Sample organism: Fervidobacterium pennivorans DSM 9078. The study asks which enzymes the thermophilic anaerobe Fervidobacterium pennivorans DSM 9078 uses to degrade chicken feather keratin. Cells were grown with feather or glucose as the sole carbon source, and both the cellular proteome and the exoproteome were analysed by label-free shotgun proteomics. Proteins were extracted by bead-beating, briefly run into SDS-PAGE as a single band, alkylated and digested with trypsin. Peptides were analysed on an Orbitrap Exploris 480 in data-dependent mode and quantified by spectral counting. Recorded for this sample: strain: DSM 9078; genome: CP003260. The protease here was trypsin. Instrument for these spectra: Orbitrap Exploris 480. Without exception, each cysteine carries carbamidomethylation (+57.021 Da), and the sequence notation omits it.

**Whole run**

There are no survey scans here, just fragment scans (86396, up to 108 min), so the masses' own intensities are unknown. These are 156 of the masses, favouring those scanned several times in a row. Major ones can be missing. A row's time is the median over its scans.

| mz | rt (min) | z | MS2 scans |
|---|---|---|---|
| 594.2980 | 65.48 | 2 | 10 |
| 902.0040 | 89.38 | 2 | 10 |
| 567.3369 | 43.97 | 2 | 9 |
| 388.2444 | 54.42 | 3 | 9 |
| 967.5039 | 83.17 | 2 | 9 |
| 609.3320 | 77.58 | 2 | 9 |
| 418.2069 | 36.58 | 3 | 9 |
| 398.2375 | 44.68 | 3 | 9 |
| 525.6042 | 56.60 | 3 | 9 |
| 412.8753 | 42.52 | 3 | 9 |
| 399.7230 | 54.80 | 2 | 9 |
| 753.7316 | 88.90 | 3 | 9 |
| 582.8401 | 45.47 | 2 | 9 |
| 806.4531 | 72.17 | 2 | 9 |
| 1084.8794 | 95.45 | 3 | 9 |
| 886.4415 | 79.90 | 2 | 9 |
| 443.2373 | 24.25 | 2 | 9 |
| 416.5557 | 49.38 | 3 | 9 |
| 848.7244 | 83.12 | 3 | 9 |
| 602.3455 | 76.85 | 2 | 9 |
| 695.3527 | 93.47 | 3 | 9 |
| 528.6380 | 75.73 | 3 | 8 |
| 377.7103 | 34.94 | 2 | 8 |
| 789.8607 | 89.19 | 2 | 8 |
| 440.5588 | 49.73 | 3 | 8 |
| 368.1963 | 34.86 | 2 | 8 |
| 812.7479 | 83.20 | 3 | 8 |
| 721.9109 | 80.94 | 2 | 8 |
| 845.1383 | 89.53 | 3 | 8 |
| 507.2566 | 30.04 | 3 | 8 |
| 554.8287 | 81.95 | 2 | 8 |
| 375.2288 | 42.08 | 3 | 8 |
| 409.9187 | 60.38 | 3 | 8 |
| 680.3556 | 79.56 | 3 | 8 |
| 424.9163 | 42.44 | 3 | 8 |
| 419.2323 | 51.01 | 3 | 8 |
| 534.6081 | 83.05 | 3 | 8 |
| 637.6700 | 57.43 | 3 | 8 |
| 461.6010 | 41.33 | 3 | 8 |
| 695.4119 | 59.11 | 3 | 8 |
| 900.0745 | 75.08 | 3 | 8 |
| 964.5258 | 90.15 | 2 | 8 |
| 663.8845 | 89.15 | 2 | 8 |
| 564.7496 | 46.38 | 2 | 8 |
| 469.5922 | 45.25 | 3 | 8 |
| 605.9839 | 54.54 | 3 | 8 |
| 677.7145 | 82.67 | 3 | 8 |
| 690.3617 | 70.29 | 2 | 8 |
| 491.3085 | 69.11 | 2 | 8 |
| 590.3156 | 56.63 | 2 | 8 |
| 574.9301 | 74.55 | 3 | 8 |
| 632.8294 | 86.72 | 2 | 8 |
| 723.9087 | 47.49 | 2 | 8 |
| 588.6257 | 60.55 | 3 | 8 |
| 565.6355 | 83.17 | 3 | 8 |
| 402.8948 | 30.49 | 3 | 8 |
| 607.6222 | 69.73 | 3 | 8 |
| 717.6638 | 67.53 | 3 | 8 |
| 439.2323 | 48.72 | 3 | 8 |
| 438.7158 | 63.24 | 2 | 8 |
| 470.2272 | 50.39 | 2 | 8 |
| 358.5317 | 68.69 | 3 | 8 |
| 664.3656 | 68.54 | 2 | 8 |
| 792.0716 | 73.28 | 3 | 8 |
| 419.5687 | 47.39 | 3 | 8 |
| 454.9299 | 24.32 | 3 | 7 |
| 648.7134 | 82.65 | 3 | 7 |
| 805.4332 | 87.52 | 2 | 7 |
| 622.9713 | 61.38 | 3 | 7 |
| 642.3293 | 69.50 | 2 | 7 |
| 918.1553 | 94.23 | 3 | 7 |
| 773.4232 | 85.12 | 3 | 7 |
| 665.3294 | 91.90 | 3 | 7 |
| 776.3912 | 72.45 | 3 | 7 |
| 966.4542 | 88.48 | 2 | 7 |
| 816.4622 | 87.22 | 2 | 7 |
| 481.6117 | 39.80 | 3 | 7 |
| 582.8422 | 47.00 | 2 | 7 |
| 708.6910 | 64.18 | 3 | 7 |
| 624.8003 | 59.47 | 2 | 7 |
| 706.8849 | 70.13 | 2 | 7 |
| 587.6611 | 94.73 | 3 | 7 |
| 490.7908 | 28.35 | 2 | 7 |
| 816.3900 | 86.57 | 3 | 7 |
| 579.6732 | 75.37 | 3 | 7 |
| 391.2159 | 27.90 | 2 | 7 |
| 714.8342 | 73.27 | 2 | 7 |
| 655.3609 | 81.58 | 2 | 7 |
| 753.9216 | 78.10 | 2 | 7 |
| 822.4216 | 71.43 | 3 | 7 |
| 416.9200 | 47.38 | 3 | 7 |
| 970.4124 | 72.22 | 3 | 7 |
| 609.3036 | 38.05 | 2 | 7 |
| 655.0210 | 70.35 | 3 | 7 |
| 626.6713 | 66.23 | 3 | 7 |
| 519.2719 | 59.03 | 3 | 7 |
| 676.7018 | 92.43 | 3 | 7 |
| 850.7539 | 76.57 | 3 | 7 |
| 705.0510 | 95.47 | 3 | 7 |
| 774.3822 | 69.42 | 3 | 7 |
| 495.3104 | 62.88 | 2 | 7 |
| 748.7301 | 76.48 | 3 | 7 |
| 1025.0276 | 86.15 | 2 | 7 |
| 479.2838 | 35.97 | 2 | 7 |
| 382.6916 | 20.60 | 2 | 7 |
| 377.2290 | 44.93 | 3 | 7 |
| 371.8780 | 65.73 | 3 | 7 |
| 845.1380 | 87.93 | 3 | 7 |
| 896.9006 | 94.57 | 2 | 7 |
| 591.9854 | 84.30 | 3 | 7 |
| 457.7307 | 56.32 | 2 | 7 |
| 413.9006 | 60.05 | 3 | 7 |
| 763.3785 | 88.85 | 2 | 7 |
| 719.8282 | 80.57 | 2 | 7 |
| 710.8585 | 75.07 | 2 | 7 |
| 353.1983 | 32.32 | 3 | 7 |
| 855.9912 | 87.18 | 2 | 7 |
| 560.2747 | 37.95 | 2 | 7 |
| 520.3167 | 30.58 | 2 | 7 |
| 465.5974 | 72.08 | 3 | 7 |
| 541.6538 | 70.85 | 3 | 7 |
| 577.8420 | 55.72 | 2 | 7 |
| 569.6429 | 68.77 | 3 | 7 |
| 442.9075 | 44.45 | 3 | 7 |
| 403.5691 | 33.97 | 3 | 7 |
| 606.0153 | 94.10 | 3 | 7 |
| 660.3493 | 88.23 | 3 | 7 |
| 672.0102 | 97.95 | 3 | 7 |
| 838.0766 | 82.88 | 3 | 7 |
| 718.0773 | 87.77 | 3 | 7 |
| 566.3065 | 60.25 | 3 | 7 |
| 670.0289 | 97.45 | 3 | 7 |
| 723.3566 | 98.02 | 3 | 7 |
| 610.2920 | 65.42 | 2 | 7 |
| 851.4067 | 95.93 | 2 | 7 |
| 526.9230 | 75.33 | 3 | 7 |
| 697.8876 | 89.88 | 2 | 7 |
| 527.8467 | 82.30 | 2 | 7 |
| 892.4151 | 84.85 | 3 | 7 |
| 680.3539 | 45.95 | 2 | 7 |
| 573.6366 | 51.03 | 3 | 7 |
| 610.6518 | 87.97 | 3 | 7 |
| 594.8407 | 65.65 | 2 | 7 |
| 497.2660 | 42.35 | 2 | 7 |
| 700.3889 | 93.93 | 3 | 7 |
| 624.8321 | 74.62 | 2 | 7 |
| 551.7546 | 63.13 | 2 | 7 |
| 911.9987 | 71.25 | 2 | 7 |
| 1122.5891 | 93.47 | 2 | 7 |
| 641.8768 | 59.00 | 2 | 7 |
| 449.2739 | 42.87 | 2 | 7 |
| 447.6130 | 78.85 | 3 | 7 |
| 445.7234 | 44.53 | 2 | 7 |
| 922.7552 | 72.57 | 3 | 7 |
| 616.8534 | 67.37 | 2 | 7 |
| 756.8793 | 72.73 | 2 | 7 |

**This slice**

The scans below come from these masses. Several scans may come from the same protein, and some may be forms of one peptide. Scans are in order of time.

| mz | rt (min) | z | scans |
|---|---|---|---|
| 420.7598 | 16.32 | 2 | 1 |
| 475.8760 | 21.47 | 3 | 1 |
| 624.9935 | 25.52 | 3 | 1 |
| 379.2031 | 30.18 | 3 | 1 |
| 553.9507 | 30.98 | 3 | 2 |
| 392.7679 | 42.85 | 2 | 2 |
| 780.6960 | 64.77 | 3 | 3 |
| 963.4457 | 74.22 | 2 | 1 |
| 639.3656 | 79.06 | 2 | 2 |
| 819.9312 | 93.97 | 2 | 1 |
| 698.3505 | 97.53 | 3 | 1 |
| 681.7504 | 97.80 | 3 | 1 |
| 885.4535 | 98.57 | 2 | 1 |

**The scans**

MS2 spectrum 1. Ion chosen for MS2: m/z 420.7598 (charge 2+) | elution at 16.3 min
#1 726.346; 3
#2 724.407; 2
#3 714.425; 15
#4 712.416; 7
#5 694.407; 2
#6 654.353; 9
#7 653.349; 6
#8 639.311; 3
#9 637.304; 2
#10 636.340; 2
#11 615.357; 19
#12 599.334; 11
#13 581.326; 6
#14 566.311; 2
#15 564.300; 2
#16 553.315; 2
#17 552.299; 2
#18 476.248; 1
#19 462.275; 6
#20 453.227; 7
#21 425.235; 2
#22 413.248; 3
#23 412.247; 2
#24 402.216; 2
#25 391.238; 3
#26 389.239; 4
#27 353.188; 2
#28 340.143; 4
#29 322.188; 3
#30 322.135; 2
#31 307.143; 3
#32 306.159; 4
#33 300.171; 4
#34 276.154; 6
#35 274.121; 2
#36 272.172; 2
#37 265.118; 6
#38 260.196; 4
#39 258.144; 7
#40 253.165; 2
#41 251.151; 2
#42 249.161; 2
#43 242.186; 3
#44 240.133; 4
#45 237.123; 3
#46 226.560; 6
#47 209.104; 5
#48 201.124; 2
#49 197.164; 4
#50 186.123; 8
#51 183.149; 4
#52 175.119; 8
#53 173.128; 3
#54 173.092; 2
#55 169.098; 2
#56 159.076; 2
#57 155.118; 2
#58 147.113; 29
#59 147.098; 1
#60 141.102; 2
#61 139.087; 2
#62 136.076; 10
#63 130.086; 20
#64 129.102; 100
Candidate: KLHAMIK
Confidence: secure, 99%
Protein: Leucine--tRNA ligase (leuS, H9U9L7)
What each peak is: 129.102: y1-H2O, 130.086: y1-NH3, 147.113: y1, 242.186: b2, 260.196: y2, 300.171: y5(2+), 322.188: internal LHA, 340.143: internal HAM, 391.238: y3, 412.247: parent-NH3(2+), 453.227: internal LHAM, 462.275: y4, 564.300: b5-NH3, 581.326: b5, 599.334: y5, 694.407: b6, 712.416: y6

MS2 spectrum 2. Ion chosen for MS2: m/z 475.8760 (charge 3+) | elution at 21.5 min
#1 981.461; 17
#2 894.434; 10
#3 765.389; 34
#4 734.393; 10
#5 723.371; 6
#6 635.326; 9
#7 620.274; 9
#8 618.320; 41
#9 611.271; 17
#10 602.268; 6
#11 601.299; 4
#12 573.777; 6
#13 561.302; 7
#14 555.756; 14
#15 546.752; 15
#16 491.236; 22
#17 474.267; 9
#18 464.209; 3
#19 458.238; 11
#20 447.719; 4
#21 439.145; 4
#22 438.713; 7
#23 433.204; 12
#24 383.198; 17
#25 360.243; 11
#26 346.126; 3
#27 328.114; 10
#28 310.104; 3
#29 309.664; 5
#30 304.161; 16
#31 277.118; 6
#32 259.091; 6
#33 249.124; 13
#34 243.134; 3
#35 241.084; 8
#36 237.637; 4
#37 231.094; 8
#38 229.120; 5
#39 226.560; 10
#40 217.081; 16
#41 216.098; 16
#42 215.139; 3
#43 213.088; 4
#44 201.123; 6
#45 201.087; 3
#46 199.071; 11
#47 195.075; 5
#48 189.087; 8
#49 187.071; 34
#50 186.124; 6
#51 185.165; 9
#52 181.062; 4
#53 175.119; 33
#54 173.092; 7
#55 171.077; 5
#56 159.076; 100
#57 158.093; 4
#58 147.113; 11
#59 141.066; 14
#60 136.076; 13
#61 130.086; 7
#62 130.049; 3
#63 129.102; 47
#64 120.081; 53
Candidate: DAEESEFGKEER
Confidence: secure, 99%
Protein: Leucine--tRNA ligase (leuS, H9U9L7)
What each peak is: 120.081: imm F, 158.093: y1-NH3, 159.076: a2, 173.092: internal AE-CO, 175.119: y1, 186.124: internal GK, 187.071: b2, 189.087: internal ES-CO, 199.071: internal ES-H2O, 201.087: internal AE, 217.081: internal ES, 241.084: internal EE-H2O, 249.124: internal EF-CO, 259.091: internal EE, 277.118: internal EF, 304.161: y2, 309.664: y5(2+), 328.114: internal EES-H2O, 346.126: internal EES, 383.198: y6(2+), 433.204: y3, 438.713: y7-H2O(2+), 447.719: y7(2+), 491.236: y8(2+), 546.752: y9-H2O(2+), 555.756: y9(2+), 561.302: y4, 601.299: y5-NH3, 611.271: y10-H2O(2+), 618.320: y5, 620.274: y10(2+), 765.389: y6, 894.434: y7, 981.461: y8

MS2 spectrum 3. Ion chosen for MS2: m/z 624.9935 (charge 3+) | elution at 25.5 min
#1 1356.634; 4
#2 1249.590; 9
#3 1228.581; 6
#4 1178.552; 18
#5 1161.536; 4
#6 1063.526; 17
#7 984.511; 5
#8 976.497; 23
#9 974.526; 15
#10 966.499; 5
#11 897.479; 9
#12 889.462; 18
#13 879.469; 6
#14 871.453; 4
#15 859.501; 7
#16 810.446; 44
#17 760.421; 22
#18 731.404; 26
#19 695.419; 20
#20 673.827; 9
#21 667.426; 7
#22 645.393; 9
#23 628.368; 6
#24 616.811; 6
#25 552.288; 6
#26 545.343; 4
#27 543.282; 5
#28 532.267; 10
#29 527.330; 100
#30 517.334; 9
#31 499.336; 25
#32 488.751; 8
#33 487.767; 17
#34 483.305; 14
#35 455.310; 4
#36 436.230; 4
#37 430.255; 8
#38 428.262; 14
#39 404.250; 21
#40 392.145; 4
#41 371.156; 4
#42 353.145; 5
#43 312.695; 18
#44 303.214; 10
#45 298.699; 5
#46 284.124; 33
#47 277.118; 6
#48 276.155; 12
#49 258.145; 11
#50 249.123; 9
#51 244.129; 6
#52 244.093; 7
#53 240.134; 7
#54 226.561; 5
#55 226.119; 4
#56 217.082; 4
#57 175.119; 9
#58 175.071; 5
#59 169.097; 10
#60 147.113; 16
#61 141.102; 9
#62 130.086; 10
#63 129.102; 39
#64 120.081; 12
Candidate: GRITVPADSSEDQIKEK
Confidence: secure, 99%
Protein: Leucine--tRNA ligase (leuS, H9U9L7)
What each peak is: 129.102: y1-H2O, 130.086: y1-NH3, 141.102: internal PA-CO, 147.113: y1, 169.097: internal PA, 175.071: internal SS, 217.082: internal SE, 244.093: internal DQ, 258.145: y2-H2O, 276.155: y2, 284.124: internal PAD, 312.695: b6(2+), 371.156: internal PADS, 404.250: y3, 428.262: b4, 436.230: y7-H2O(2+), 488.751: y8(2+), 499.336: a5, 517.334: y4, 527.330: b5, 532.267: y9(2+), 628.368: y5-NH3, 645.393: y5, 667.426: a7, 673.827: y12(2+), 695.419: b7, 760.421: y6, 810.446: b8, 871.453: y7-H2O, 879.469: b9-H2O, 889.462: y7, 897.479: b9, 966.499: b10-H2O, 976.497: y8, 984.511: b10, 1063.526: y9, 1161.536: y10-NH3, 1178.552: y10, 1228.581: b12, 1249.590: y11, 1356.634: b13

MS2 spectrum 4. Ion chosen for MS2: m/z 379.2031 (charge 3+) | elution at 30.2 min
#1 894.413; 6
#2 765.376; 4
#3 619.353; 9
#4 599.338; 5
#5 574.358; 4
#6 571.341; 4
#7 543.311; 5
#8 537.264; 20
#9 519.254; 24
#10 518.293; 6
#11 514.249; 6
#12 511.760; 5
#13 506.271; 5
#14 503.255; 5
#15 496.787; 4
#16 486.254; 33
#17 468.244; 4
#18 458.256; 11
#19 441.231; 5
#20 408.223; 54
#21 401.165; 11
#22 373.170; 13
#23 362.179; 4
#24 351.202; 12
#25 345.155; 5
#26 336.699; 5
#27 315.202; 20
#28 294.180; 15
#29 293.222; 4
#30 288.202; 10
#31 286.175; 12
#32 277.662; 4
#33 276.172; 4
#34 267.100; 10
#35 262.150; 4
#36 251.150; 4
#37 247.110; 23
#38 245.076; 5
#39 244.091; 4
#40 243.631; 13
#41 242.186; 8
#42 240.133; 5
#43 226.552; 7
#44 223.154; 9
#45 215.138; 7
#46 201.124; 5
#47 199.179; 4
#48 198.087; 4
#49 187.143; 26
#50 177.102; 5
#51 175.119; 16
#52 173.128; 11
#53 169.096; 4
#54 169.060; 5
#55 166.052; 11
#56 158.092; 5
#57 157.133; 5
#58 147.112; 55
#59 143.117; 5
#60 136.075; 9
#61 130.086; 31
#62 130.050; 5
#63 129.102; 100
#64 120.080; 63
Candidate: IKEDIEGGFK
Confidence: secure, 99%
Protein: Leucine--tRNA ligase (leuS, H9U9L7)
What each peak is: 120.080: imm F, 129.102: y1-H2O, 130.086: y1-NH3, 147.112: y1, 242.186: b2, 243.631: b4(2+), 244.091: internal EGG, 245.076: internal ED, 294.180: y2, 351.202: y3, 373.170: internal KED, 408.223: y4, 458.256: a4, 468.244: b4-H2O, 486.254: b4, 511.760: y9(2+), 519.254: y5-H2O, 537.264: y5, 571.341: a5, 599.338: b5, 765.376: y7, 894.413: y8

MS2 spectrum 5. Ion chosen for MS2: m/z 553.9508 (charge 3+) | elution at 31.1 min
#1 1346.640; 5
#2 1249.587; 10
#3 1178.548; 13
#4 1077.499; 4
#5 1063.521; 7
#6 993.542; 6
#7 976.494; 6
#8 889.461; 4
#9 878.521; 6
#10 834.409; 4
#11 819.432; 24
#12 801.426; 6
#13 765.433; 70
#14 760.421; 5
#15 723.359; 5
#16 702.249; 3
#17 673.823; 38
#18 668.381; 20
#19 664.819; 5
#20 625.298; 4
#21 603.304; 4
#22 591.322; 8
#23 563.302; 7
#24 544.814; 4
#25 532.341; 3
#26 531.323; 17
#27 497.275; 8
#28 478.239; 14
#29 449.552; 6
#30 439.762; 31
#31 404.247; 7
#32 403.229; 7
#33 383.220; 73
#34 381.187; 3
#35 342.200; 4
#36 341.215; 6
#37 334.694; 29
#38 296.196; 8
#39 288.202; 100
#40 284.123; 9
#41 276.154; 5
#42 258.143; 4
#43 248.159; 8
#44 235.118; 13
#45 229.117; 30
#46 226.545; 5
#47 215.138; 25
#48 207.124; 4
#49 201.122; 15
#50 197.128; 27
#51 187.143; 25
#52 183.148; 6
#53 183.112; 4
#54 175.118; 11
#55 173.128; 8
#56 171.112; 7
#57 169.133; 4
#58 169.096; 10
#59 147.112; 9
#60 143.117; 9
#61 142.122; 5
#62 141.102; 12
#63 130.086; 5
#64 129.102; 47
Relative to scan 3, the neutral mass is about 213.13 Da lighter. Recurring here: that scan's y3, y6, y7, y8, y9, y10, y11 and y12(2+). Shifted by that mass: scan 3's b4 to 215.138 (b2 here).
Candidate: ITVPADSSEDQIKEK
Confidence: secure, 99%
Protein: Leucine--tRNA ligase (leuS, H9U9L7)
What each peak is: 129.102: y1-H2O, 130.086: y1-NH3, 147.112: y1, 187.143: a2, 197.128: b2-H2O, 215.138: b2, 258.143: y2-H2O, 276.154: y2, 284.123: internal PAD, 296.196: b3-H2O, 404.247: y3, 449.552: y12(3+), 625.298: y11(2+), 664.819: y12-H2O(2+), 673.823: y12(2+), 723.359: y13(2+), 760.421: y6, 889.461: y7, 976.494: y8, 1063.521: y9, 1178.548: y10, 1249.587: y11, 1346.640: y12

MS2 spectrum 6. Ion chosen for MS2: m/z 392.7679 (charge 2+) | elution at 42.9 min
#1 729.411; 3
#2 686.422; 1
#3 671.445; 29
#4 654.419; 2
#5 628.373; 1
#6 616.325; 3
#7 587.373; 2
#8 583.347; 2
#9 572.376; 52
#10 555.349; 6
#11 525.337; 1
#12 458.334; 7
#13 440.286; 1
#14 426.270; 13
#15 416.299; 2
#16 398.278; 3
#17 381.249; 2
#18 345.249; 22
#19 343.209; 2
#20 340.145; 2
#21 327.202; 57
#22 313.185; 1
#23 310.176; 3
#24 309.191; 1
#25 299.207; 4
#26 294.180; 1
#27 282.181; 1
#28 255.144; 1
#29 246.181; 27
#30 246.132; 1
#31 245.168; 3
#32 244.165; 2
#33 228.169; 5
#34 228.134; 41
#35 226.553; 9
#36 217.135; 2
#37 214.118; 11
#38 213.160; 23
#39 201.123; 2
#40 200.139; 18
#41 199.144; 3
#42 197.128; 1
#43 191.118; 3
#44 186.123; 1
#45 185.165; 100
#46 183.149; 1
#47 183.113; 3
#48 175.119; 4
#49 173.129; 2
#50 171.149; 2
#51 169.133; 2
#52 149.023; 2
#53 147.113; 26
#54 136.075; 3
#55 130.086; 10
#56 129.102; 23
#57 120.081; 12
Candidate: LVNIVVK
Confidence: secure, 99%
Protein: Leucine--tRNA ligase (leuS, H9U9L7)
What each peak is: 129.102: y1-H2O, 130.086: y1-NH3, 147.113: y1, 171.149: internal VV-CO, 185.165: a2, 186.123: internal VN-CO, 199.144: internal VV, 200.139: internal NI-CO, 213.160: b2, 214.118: internal VN, 228.134: internal NI, 228.169: y2-H2O, 246.181: y2, 299.207: a3, 309.191: b3-H2O, 310.176: b3-NH3, 327.202: b3, 345.249: y3, 426.270: internal VNIV, 440.286: b4, 458.334: y4, 555.349: y5-NH3, 572.376: y5, 654.419: y6-NH3, 671.445: y6

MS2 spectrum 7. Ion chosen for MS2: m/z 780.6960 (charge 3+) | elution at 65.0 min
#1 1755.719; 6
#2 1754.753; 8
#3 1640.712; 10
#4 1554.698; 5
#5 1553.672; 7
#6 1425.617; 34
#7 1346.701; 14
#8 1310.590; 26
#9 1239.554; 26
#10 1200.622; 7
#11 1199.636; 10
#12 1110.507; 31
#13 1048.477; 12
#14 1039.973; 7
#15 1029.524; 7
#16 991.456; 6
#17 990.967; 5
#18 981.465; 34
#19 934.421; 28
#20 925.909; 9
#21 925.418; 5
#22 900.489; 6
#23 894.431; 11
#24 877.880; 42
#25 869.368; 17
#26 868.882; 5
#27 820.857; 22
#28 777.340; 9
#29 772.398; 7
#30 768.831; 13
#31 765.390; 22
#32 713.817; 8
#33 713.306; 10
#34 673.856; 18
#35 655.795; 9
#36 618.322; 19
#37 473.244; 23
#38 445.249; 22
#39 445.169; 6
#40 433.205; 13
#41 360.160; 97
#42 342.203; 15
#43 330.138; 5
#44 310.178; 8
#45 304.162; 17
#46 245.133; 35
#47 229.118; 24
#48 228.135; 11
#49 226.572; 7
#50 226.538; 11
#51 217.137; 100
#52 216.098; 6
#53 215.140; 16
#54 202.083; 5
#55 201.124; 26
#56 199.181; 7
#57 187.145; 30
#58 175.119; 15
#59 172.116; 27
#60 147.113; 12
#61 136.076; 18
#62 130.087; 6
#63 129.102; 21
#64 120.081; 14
Compared with scan 2, this peptide measures about 914.46 Da heavier. The peaks in common include that scan's y1, y2, y3, y5, y6, y7 and y8.
Candidate: MLDIINSQDAEESEFGKEER
Confidence: secure, 99%
Protein: Leucine--tRNA ligase (leuS, H9U9L7)
What each peak is: 120.081: imm F, 175.119: y1, 201.124: internal LD-CO, 202.083: internal NS, 216.098: internal SQ, 217.137: a2, 228.135: internal IN, 229.118: internal LD, 245.133: b2, 304.162: y2, 342.203: internal LDI, 360.160: b3, 433.205: y3, 445.169: internal NSQD, 445.249: a4, 473.244: b4, 618.322: y5, 655.795: y11(2+), 713.306: y12(2+), 765.390: y6, 768.831: y13-NH3(2+), 777.340: y13(2+), 820.857: y14(2+), 868.882: y15-H2O(2+), 869.368: y15-NH3(2+), 877.880: y15(2+), 894.431: y7, 925.418: y16-H2O(2+), 925.909: y16-NH3(2+), 934.421: y16(2+), 981.465: y8, 990.967: y17(2+), 1048.477: y18(2+), 1110.507: y9, 1239.554: y10, 1310.590: y11, 1425.617: y12, 1553.672: y13, 1640.712: y14, 1754.753: y15

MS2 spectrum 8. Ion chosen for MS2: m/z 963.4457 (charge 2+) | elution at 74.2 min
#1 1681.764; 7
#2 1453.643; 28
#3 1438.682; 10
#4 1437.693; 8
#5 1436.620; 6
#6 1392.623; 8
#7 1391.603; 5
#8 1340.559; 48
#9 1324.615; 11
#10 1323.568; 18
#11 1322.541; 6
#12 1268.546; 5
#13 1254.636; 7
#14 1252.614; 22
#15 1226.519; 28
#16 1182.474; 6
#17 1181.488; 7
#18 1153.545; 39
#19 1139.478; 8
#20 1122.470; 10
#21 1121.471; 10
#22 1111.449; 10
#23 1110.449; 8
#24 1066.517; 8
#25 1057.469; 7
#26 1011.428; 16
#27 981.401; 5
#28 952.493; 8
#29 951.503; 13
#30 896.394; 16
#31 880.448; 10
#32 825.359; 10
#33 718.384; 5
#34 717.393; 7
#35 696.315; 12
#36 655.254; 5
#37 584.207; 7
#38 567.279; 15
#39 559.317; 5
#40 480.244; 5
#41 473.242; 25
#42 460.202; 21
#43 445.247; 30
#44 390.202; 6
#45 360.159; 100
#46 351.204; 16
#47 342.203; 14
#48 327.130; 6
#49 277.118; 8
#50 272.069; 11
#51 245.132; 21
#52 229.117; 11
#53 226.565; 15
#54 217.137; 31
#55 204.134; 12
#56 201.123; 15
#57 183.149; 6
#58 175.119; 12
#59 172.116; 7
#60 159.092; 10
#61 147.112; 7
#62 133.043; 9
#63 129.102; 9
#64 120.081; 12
Against scan 7, the neutral mass is about 414.19 Da lighter. Shared peaks include scan 7's b2, b3 and b4. Moved by the same mass: scan 7's y5 to 204.134 (y2 here), y6 to 351.204 (y3 here), y7 to 480.244 (y4 here), y8 to 567.279 (y5 here), y9 to 696.315 (y6 here).
Candidate: MLDIINSQDAEESEFGK
Confidence: secure, 99%
Protein: Leucine--tRNA ligase (leuS, H9U9L7)
What each peak is: 120.081: imm F, 129.102: y1-H2O, 147.112: y1, 201.123: internal LD-CO, 204.134: y2, 217.137: a2, 229.117: internal LD, 245.132: b2, 277.118: internal EF, 342.203: internal LDI, 351.204: y3, 360.159: b3, 445.247: a4, 473.242: b4, 480.244: y4, 567.279: y5, 696.315: y6, 825.359: y7, 896.394: y8, 1011.428: y9, 1121.471: y10-H2O, 1122.470: y10-NH3, 1139.478: y10, 1226.519: y11, 1322.541: y12-H2O, 1340.559: y12, 1436.620: y13-NH3, 1453.643: y13, 1681.764: y15

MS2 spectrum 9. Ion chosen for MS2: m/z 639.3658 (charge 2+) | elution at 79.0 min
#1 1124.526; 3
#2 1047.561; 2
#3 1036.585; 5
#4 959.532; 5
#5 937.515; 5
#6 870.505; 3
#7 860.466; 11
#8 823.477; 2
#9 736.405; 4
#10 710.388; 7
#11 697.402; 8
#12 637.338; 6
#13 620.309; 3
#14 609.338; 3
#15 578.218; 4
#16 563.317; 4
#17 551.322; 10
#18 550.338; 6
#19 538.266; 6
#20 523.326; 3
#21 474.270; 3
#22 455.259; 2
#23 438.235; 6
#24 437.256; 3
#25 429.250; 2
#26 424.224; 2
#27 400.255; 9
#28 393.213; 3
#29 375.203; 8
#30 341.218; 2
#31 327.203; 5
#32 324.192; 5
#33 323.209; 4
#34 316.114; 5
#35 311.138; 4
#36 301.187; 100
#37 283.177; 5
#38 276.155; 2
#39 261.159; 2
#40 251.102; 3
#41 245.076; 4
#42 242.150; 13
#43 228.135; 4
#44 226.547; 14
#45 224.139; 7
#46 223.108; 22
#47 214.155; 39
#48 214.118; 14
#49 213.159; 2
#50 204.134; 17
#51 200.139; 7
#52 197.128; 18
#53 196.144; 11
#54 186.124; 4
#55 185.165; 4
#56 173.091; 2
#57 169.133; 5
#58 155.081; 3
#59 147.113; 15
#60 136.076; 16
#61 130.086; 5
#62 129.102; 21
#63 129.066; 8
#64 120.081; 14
Candidate: QIVNIFYVPGK
Confidence: secure, 99%
Protein: Leucine--tRNA ligase (leuS, H9U9L7)
What each peak is: 120.081: imm F, 129.102: y1-H2O, 130.086: y1-NH3, 136.076: imm Y, 147.113: y1, 155.081: internal PG, 169.133: internal VP-CO, 185.165: internal IV-CO, 186.124: y2-H2O, 197.128: internal VP, 200.139: internal NI-CO, 204.134: y2, 213.159: internal IV, 214.118: internal VN, 214.155: a2, 224.139: b2-H2O, 228.135: internal NI, 242.150: b2, 261.159: internal IF, 283.177: y3-H2O, 301.187: y3, 311.138: internal FY, 323.209: b3-H2O, 324.192: b3-NH3, 327.203: internal IVN, 341.218: b3, 375.203: internal NIF, 400.255: y4, 424.224: internal IFY, 437.256: b4-H2O, 438.235: b4-NH3, 455.259: b4, 474.270: internal VNIF, 538.266: internal NIFY, 550.338: b5-H2O, 551.322: b5-NH3, 563.317: y5, 697.402: b6-H2O, 710.388: y6, 823.477: y7, 860.466: b7-H2O, 937.515: y8, 959.532: b8-H2O, 1036.585: y9

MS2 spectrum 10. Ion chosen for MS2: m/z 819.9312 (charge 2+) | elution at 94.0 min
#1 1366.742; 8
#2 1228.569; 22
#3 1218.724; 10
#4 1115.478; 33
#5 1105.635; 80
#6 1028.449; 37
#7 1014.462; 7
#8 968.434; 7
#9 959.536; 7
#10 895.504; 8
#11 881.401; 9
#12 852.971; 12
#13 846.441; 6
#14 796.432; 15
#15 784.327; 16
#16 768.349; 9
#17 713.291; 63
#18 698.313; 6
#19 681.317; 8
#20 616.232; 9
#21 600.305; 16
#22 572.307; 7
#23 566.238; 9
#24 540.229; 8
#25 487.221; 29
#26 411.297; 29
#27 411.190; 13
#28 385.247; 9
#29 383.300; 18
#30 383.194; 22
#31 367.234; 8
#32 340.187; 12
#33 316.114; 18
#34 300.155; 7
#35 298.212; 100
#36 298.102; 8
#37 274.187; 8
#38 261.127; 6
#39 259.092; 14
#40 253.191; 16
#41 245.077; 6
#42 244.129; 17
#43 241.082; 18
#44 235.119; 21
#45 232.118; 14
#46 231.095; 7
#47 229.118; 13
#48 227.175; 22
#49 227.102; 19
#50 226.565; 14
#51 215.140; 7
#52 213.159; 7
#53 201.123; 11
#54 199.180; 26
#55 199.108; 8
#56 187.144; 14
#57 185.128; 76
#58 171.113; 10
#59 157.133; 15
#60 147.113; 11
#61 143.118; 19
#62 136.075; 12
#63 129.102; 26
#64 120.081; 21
Candidate: IALIISPFAPHMAEE
Confidence: secure, 99%
Protein: Leucine--tRNA ligase (leuS, H9U9L7)
What each peak is: 120.081: imm F, 157.133: a2, 185.128: b2, 259.092: y2-H2O, 298.212: b3, 383.300: a4, 411.297: b4, 566.238: internal PHMAE, 616.232: y5, 681.317: internal PFAPHM, 713.291: y6, 784.327: y7, 1028.449: y9, 1115.478: y10, 1228.569: y11

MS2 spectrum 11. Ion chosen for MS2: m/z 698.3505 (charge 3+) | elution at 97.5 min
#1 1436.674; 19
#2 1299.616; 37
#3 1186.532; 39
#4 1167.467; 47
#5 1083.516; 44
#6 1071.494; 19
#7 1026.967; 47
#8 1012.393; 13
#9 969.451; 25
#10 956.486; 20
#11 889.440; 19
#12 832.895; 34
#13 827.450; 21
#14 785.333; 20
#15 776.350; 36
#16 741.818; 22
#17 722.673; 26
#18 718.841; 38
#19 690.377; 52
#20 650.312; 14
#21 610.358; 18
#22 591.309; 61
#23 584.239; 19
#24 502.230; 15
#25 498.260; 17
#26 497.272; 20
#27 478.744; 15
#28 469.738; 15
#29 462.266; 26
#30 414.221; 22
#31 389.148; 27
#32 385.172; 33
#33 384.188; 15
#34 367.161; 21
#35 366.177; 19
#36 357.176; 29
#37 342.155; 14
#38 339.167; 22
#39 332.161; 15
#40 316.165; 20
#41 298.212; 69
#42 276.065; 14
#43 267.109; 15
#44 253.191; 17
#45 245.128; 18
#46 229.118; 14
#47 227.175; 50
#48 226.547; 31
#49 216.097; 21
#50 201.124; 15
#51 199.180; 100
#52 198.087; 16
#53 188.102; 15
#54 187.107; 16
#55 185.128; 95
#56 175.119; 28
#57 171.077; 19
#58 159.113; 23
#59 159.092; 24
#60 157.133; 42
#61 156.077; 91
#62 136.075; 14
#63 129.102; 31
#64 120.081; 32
Compared with scan 10, this peptide measures about 454.18 Da heavier. Shared peaks include scan 10's b2 and b3. Moved by the same mass: scan 10's y6 to 1167.467 (y9 here).
Candidate: IALIISPFAPHMAEEMWH
Confidence: probable, 90%
Protein: Leucine--tRNA ligase (leuS, H9U9L7)
What each peak is: 120.081: imm F, 156.077: y1, 157.133: a2, 159.092: imm W, 185.128: b2, 298.212: b3, 316.165: internal PFA, 332.161: internal SPF, 342.155: y2, 584.239: y9(2+), 741.818: y12(2+), 785.333: y13(2+), 1167.467: y9

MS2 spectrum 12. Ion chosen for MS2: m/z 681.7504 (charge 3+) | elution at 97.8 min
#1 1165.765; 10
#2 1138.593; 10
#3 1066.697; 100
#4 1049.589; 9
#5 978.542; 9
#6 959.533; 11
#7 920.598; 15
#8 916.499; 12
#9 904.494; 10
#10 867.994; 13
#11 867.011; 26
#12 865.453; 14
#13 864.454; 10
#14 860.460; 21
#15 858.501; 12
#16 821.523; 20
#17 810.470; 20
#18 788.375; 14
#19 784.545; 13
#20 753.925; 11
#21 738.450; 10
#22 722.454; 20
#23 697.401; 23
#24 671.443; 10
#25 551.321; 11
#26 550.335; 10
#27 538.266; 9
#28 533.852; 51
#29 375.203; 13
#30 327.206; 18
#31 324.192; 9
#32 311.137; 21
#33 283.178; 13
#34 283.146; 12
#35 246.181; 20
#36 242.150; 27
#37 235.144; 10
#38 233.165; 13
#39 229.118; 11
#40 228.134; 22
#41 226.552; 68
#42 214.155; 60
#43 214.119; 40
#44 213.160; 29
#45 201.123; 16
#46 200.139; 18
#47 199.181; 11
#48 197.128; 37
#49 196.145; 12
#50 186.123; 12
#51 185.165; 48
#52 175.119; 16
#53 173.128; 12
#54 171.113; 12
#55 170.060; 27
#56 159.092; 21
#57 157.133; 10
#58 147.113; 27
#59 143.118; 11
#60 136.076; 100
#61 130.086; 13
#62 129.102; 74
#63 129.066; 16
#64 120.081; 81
Against scan 9, this peptide measures about 765.51 Da heavier. Recurring here: that scan's b2 and y1. Moved by the same mass: scan 9's y3 to 1066.697 (y10 here), y4 to 1165.765 (y11 here).
Candidate: QIVNIFYVPGKLVNIVVK
Confidence: secure, 99%
Protein: Leucine--tRNA ligase (leuS, H9U9L7)
What each peak is: 120.081: imm F, 129.102: y1-H2O, 130.086: y1-NH3, 136.076: imm Y, 147.113: y1, 173.128: y3(2+), 185.165: internal IV-CO, 186.123: internal GK, 197.128: internal VP, 200.139: internal NI-CO, 213.160: internal IV, 214.119: internal VN, 214.155: a2, 228.134: internal NI, 242.150: b2, 246.181: y2, 283.146: internal FY-CO, 283.178: internal PGK, 311.137: internal FY, 324.192: b3-NH3, 375.203: internal NIF, 533.852: y10(2+), 538.266: internal NIFY, 550.335: b5-H2O, 551.321: b5-NH3, 671.443: y6, 697.401: b6-H2O, 738.450: y13(2+), 860.460: b7-H2O, 959.533: b8-H2O, 1066.697: y10, 1165.765: y11

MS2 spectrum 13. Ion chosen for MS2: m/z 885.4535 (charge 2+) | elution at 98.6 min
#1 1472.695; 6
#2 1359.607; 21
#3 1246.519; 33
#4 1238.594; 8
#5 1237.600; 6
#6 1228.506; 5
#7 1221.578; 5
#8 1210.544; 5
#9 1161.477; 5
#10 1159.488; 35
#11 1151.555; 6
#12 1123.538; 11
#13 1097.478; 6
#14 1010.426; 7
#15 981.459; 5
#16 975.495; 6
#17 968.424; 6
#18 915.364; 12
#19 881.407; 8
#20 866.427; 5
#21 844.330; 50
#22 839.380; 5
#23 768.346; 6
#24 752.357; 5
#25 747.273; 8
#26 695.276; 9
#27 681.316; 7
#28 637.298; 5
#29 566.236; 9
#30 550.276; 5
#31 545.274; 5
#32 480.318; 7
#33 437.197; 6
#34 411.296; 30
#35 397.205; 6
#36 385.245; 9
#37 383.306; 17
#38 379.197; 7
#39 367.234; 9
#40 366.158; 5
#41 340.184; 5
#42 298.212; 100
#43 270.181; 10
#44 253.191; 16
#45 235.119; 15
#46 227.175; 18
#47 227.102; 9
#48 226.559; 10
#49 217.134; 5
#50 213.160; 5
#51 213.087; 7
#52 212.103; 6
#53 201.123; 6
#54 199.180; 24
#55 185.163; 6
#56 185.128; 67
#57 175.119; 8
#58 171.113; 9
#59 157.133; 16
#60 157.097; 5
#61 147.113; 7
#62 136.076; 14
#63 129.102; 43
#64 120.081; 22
Relative to scan 10, this peptide measures about 131.04 Da heavier. Shared peaks include scan 10's b2, b3 and b4. Shifted by that mass: scan 10's y5 to 747.273 (y6 here), y6 to 844.330 (y7 here), y7 to 915.364 (y8 here), y9 to 1159.488 (y10 here), y10 to 1246.519 (y11 here).
Candidate: IALIISPFAPHMAEEM
Confidence: secure, 99%
Protein: Leucine--tRNA ligase (leuS, H9U9L7)
What each peak is: 120.081: imm F, 157.133: a2, 185.128: b2, 199.180: internal LI-CO, 201.123: internal IS, 227.175: internal LI, 235.119: internal PH, 298.212: b3, 366.158: internal PHM, 411.296: b4, 437.197: internal APHM, 550.276: internal PFAPH, 566.236: internal PHMAE, 681.316: internal PFAPHM, 695.276: internal PHMAEE, 747.273: y6, 844.330: y7, 915.364: y8, 1159.488: y10, 1228.506: y11-H2O, 1246.519: y11, 1359.607: y12, 1472.695: y13

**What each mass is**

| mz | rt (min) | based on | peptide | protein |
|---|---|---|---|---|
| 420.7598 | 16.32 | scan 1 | KLHAMIK | leuS |
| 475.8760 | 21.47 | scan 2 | DAEESEFGKEER | leuS |
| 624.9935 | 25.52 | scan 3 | GRITVPADSSEDQIKEK | leuS |
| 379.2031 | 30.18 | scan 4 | IKEDIEGGFK | leuS |
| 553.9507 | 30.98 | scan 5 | ITVPADSSEDQIKEK | leuS |
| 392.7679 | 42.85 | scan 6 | LVNIVVK | leuS |
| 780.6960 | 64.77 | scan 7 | MLDIINSQDAEESEFGKEER | leuS |
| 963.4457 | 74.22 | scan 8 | MLDIINSQDAEESEFGK | leuS |
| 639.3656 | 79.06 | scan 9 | QIVNIFYVPGK | leuS |
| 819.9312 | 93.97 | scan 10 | IALIISPFAPHMAEE | leuS |
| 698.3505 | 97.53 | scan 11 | IALIISPFAPHMAEEMWH | leuS |
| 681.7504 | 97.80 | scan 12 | QIVNIFYVPGKLVNIVVK | leuS |
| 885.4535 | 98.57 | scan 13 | IALIISPFAPHMAEEM | leuS |

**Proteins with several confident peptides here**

- Scans 1, 2, 3, 4, 5, 6, 7, 8, 9, 10, 11, 12 and 13: 13 peptides of Leucine--tRNA ligase (leuS, H9U9L7). These scans cover residues 639-658, 663-669, 671-680, 717-734, 772-788 and 801-818 of its 818 residues.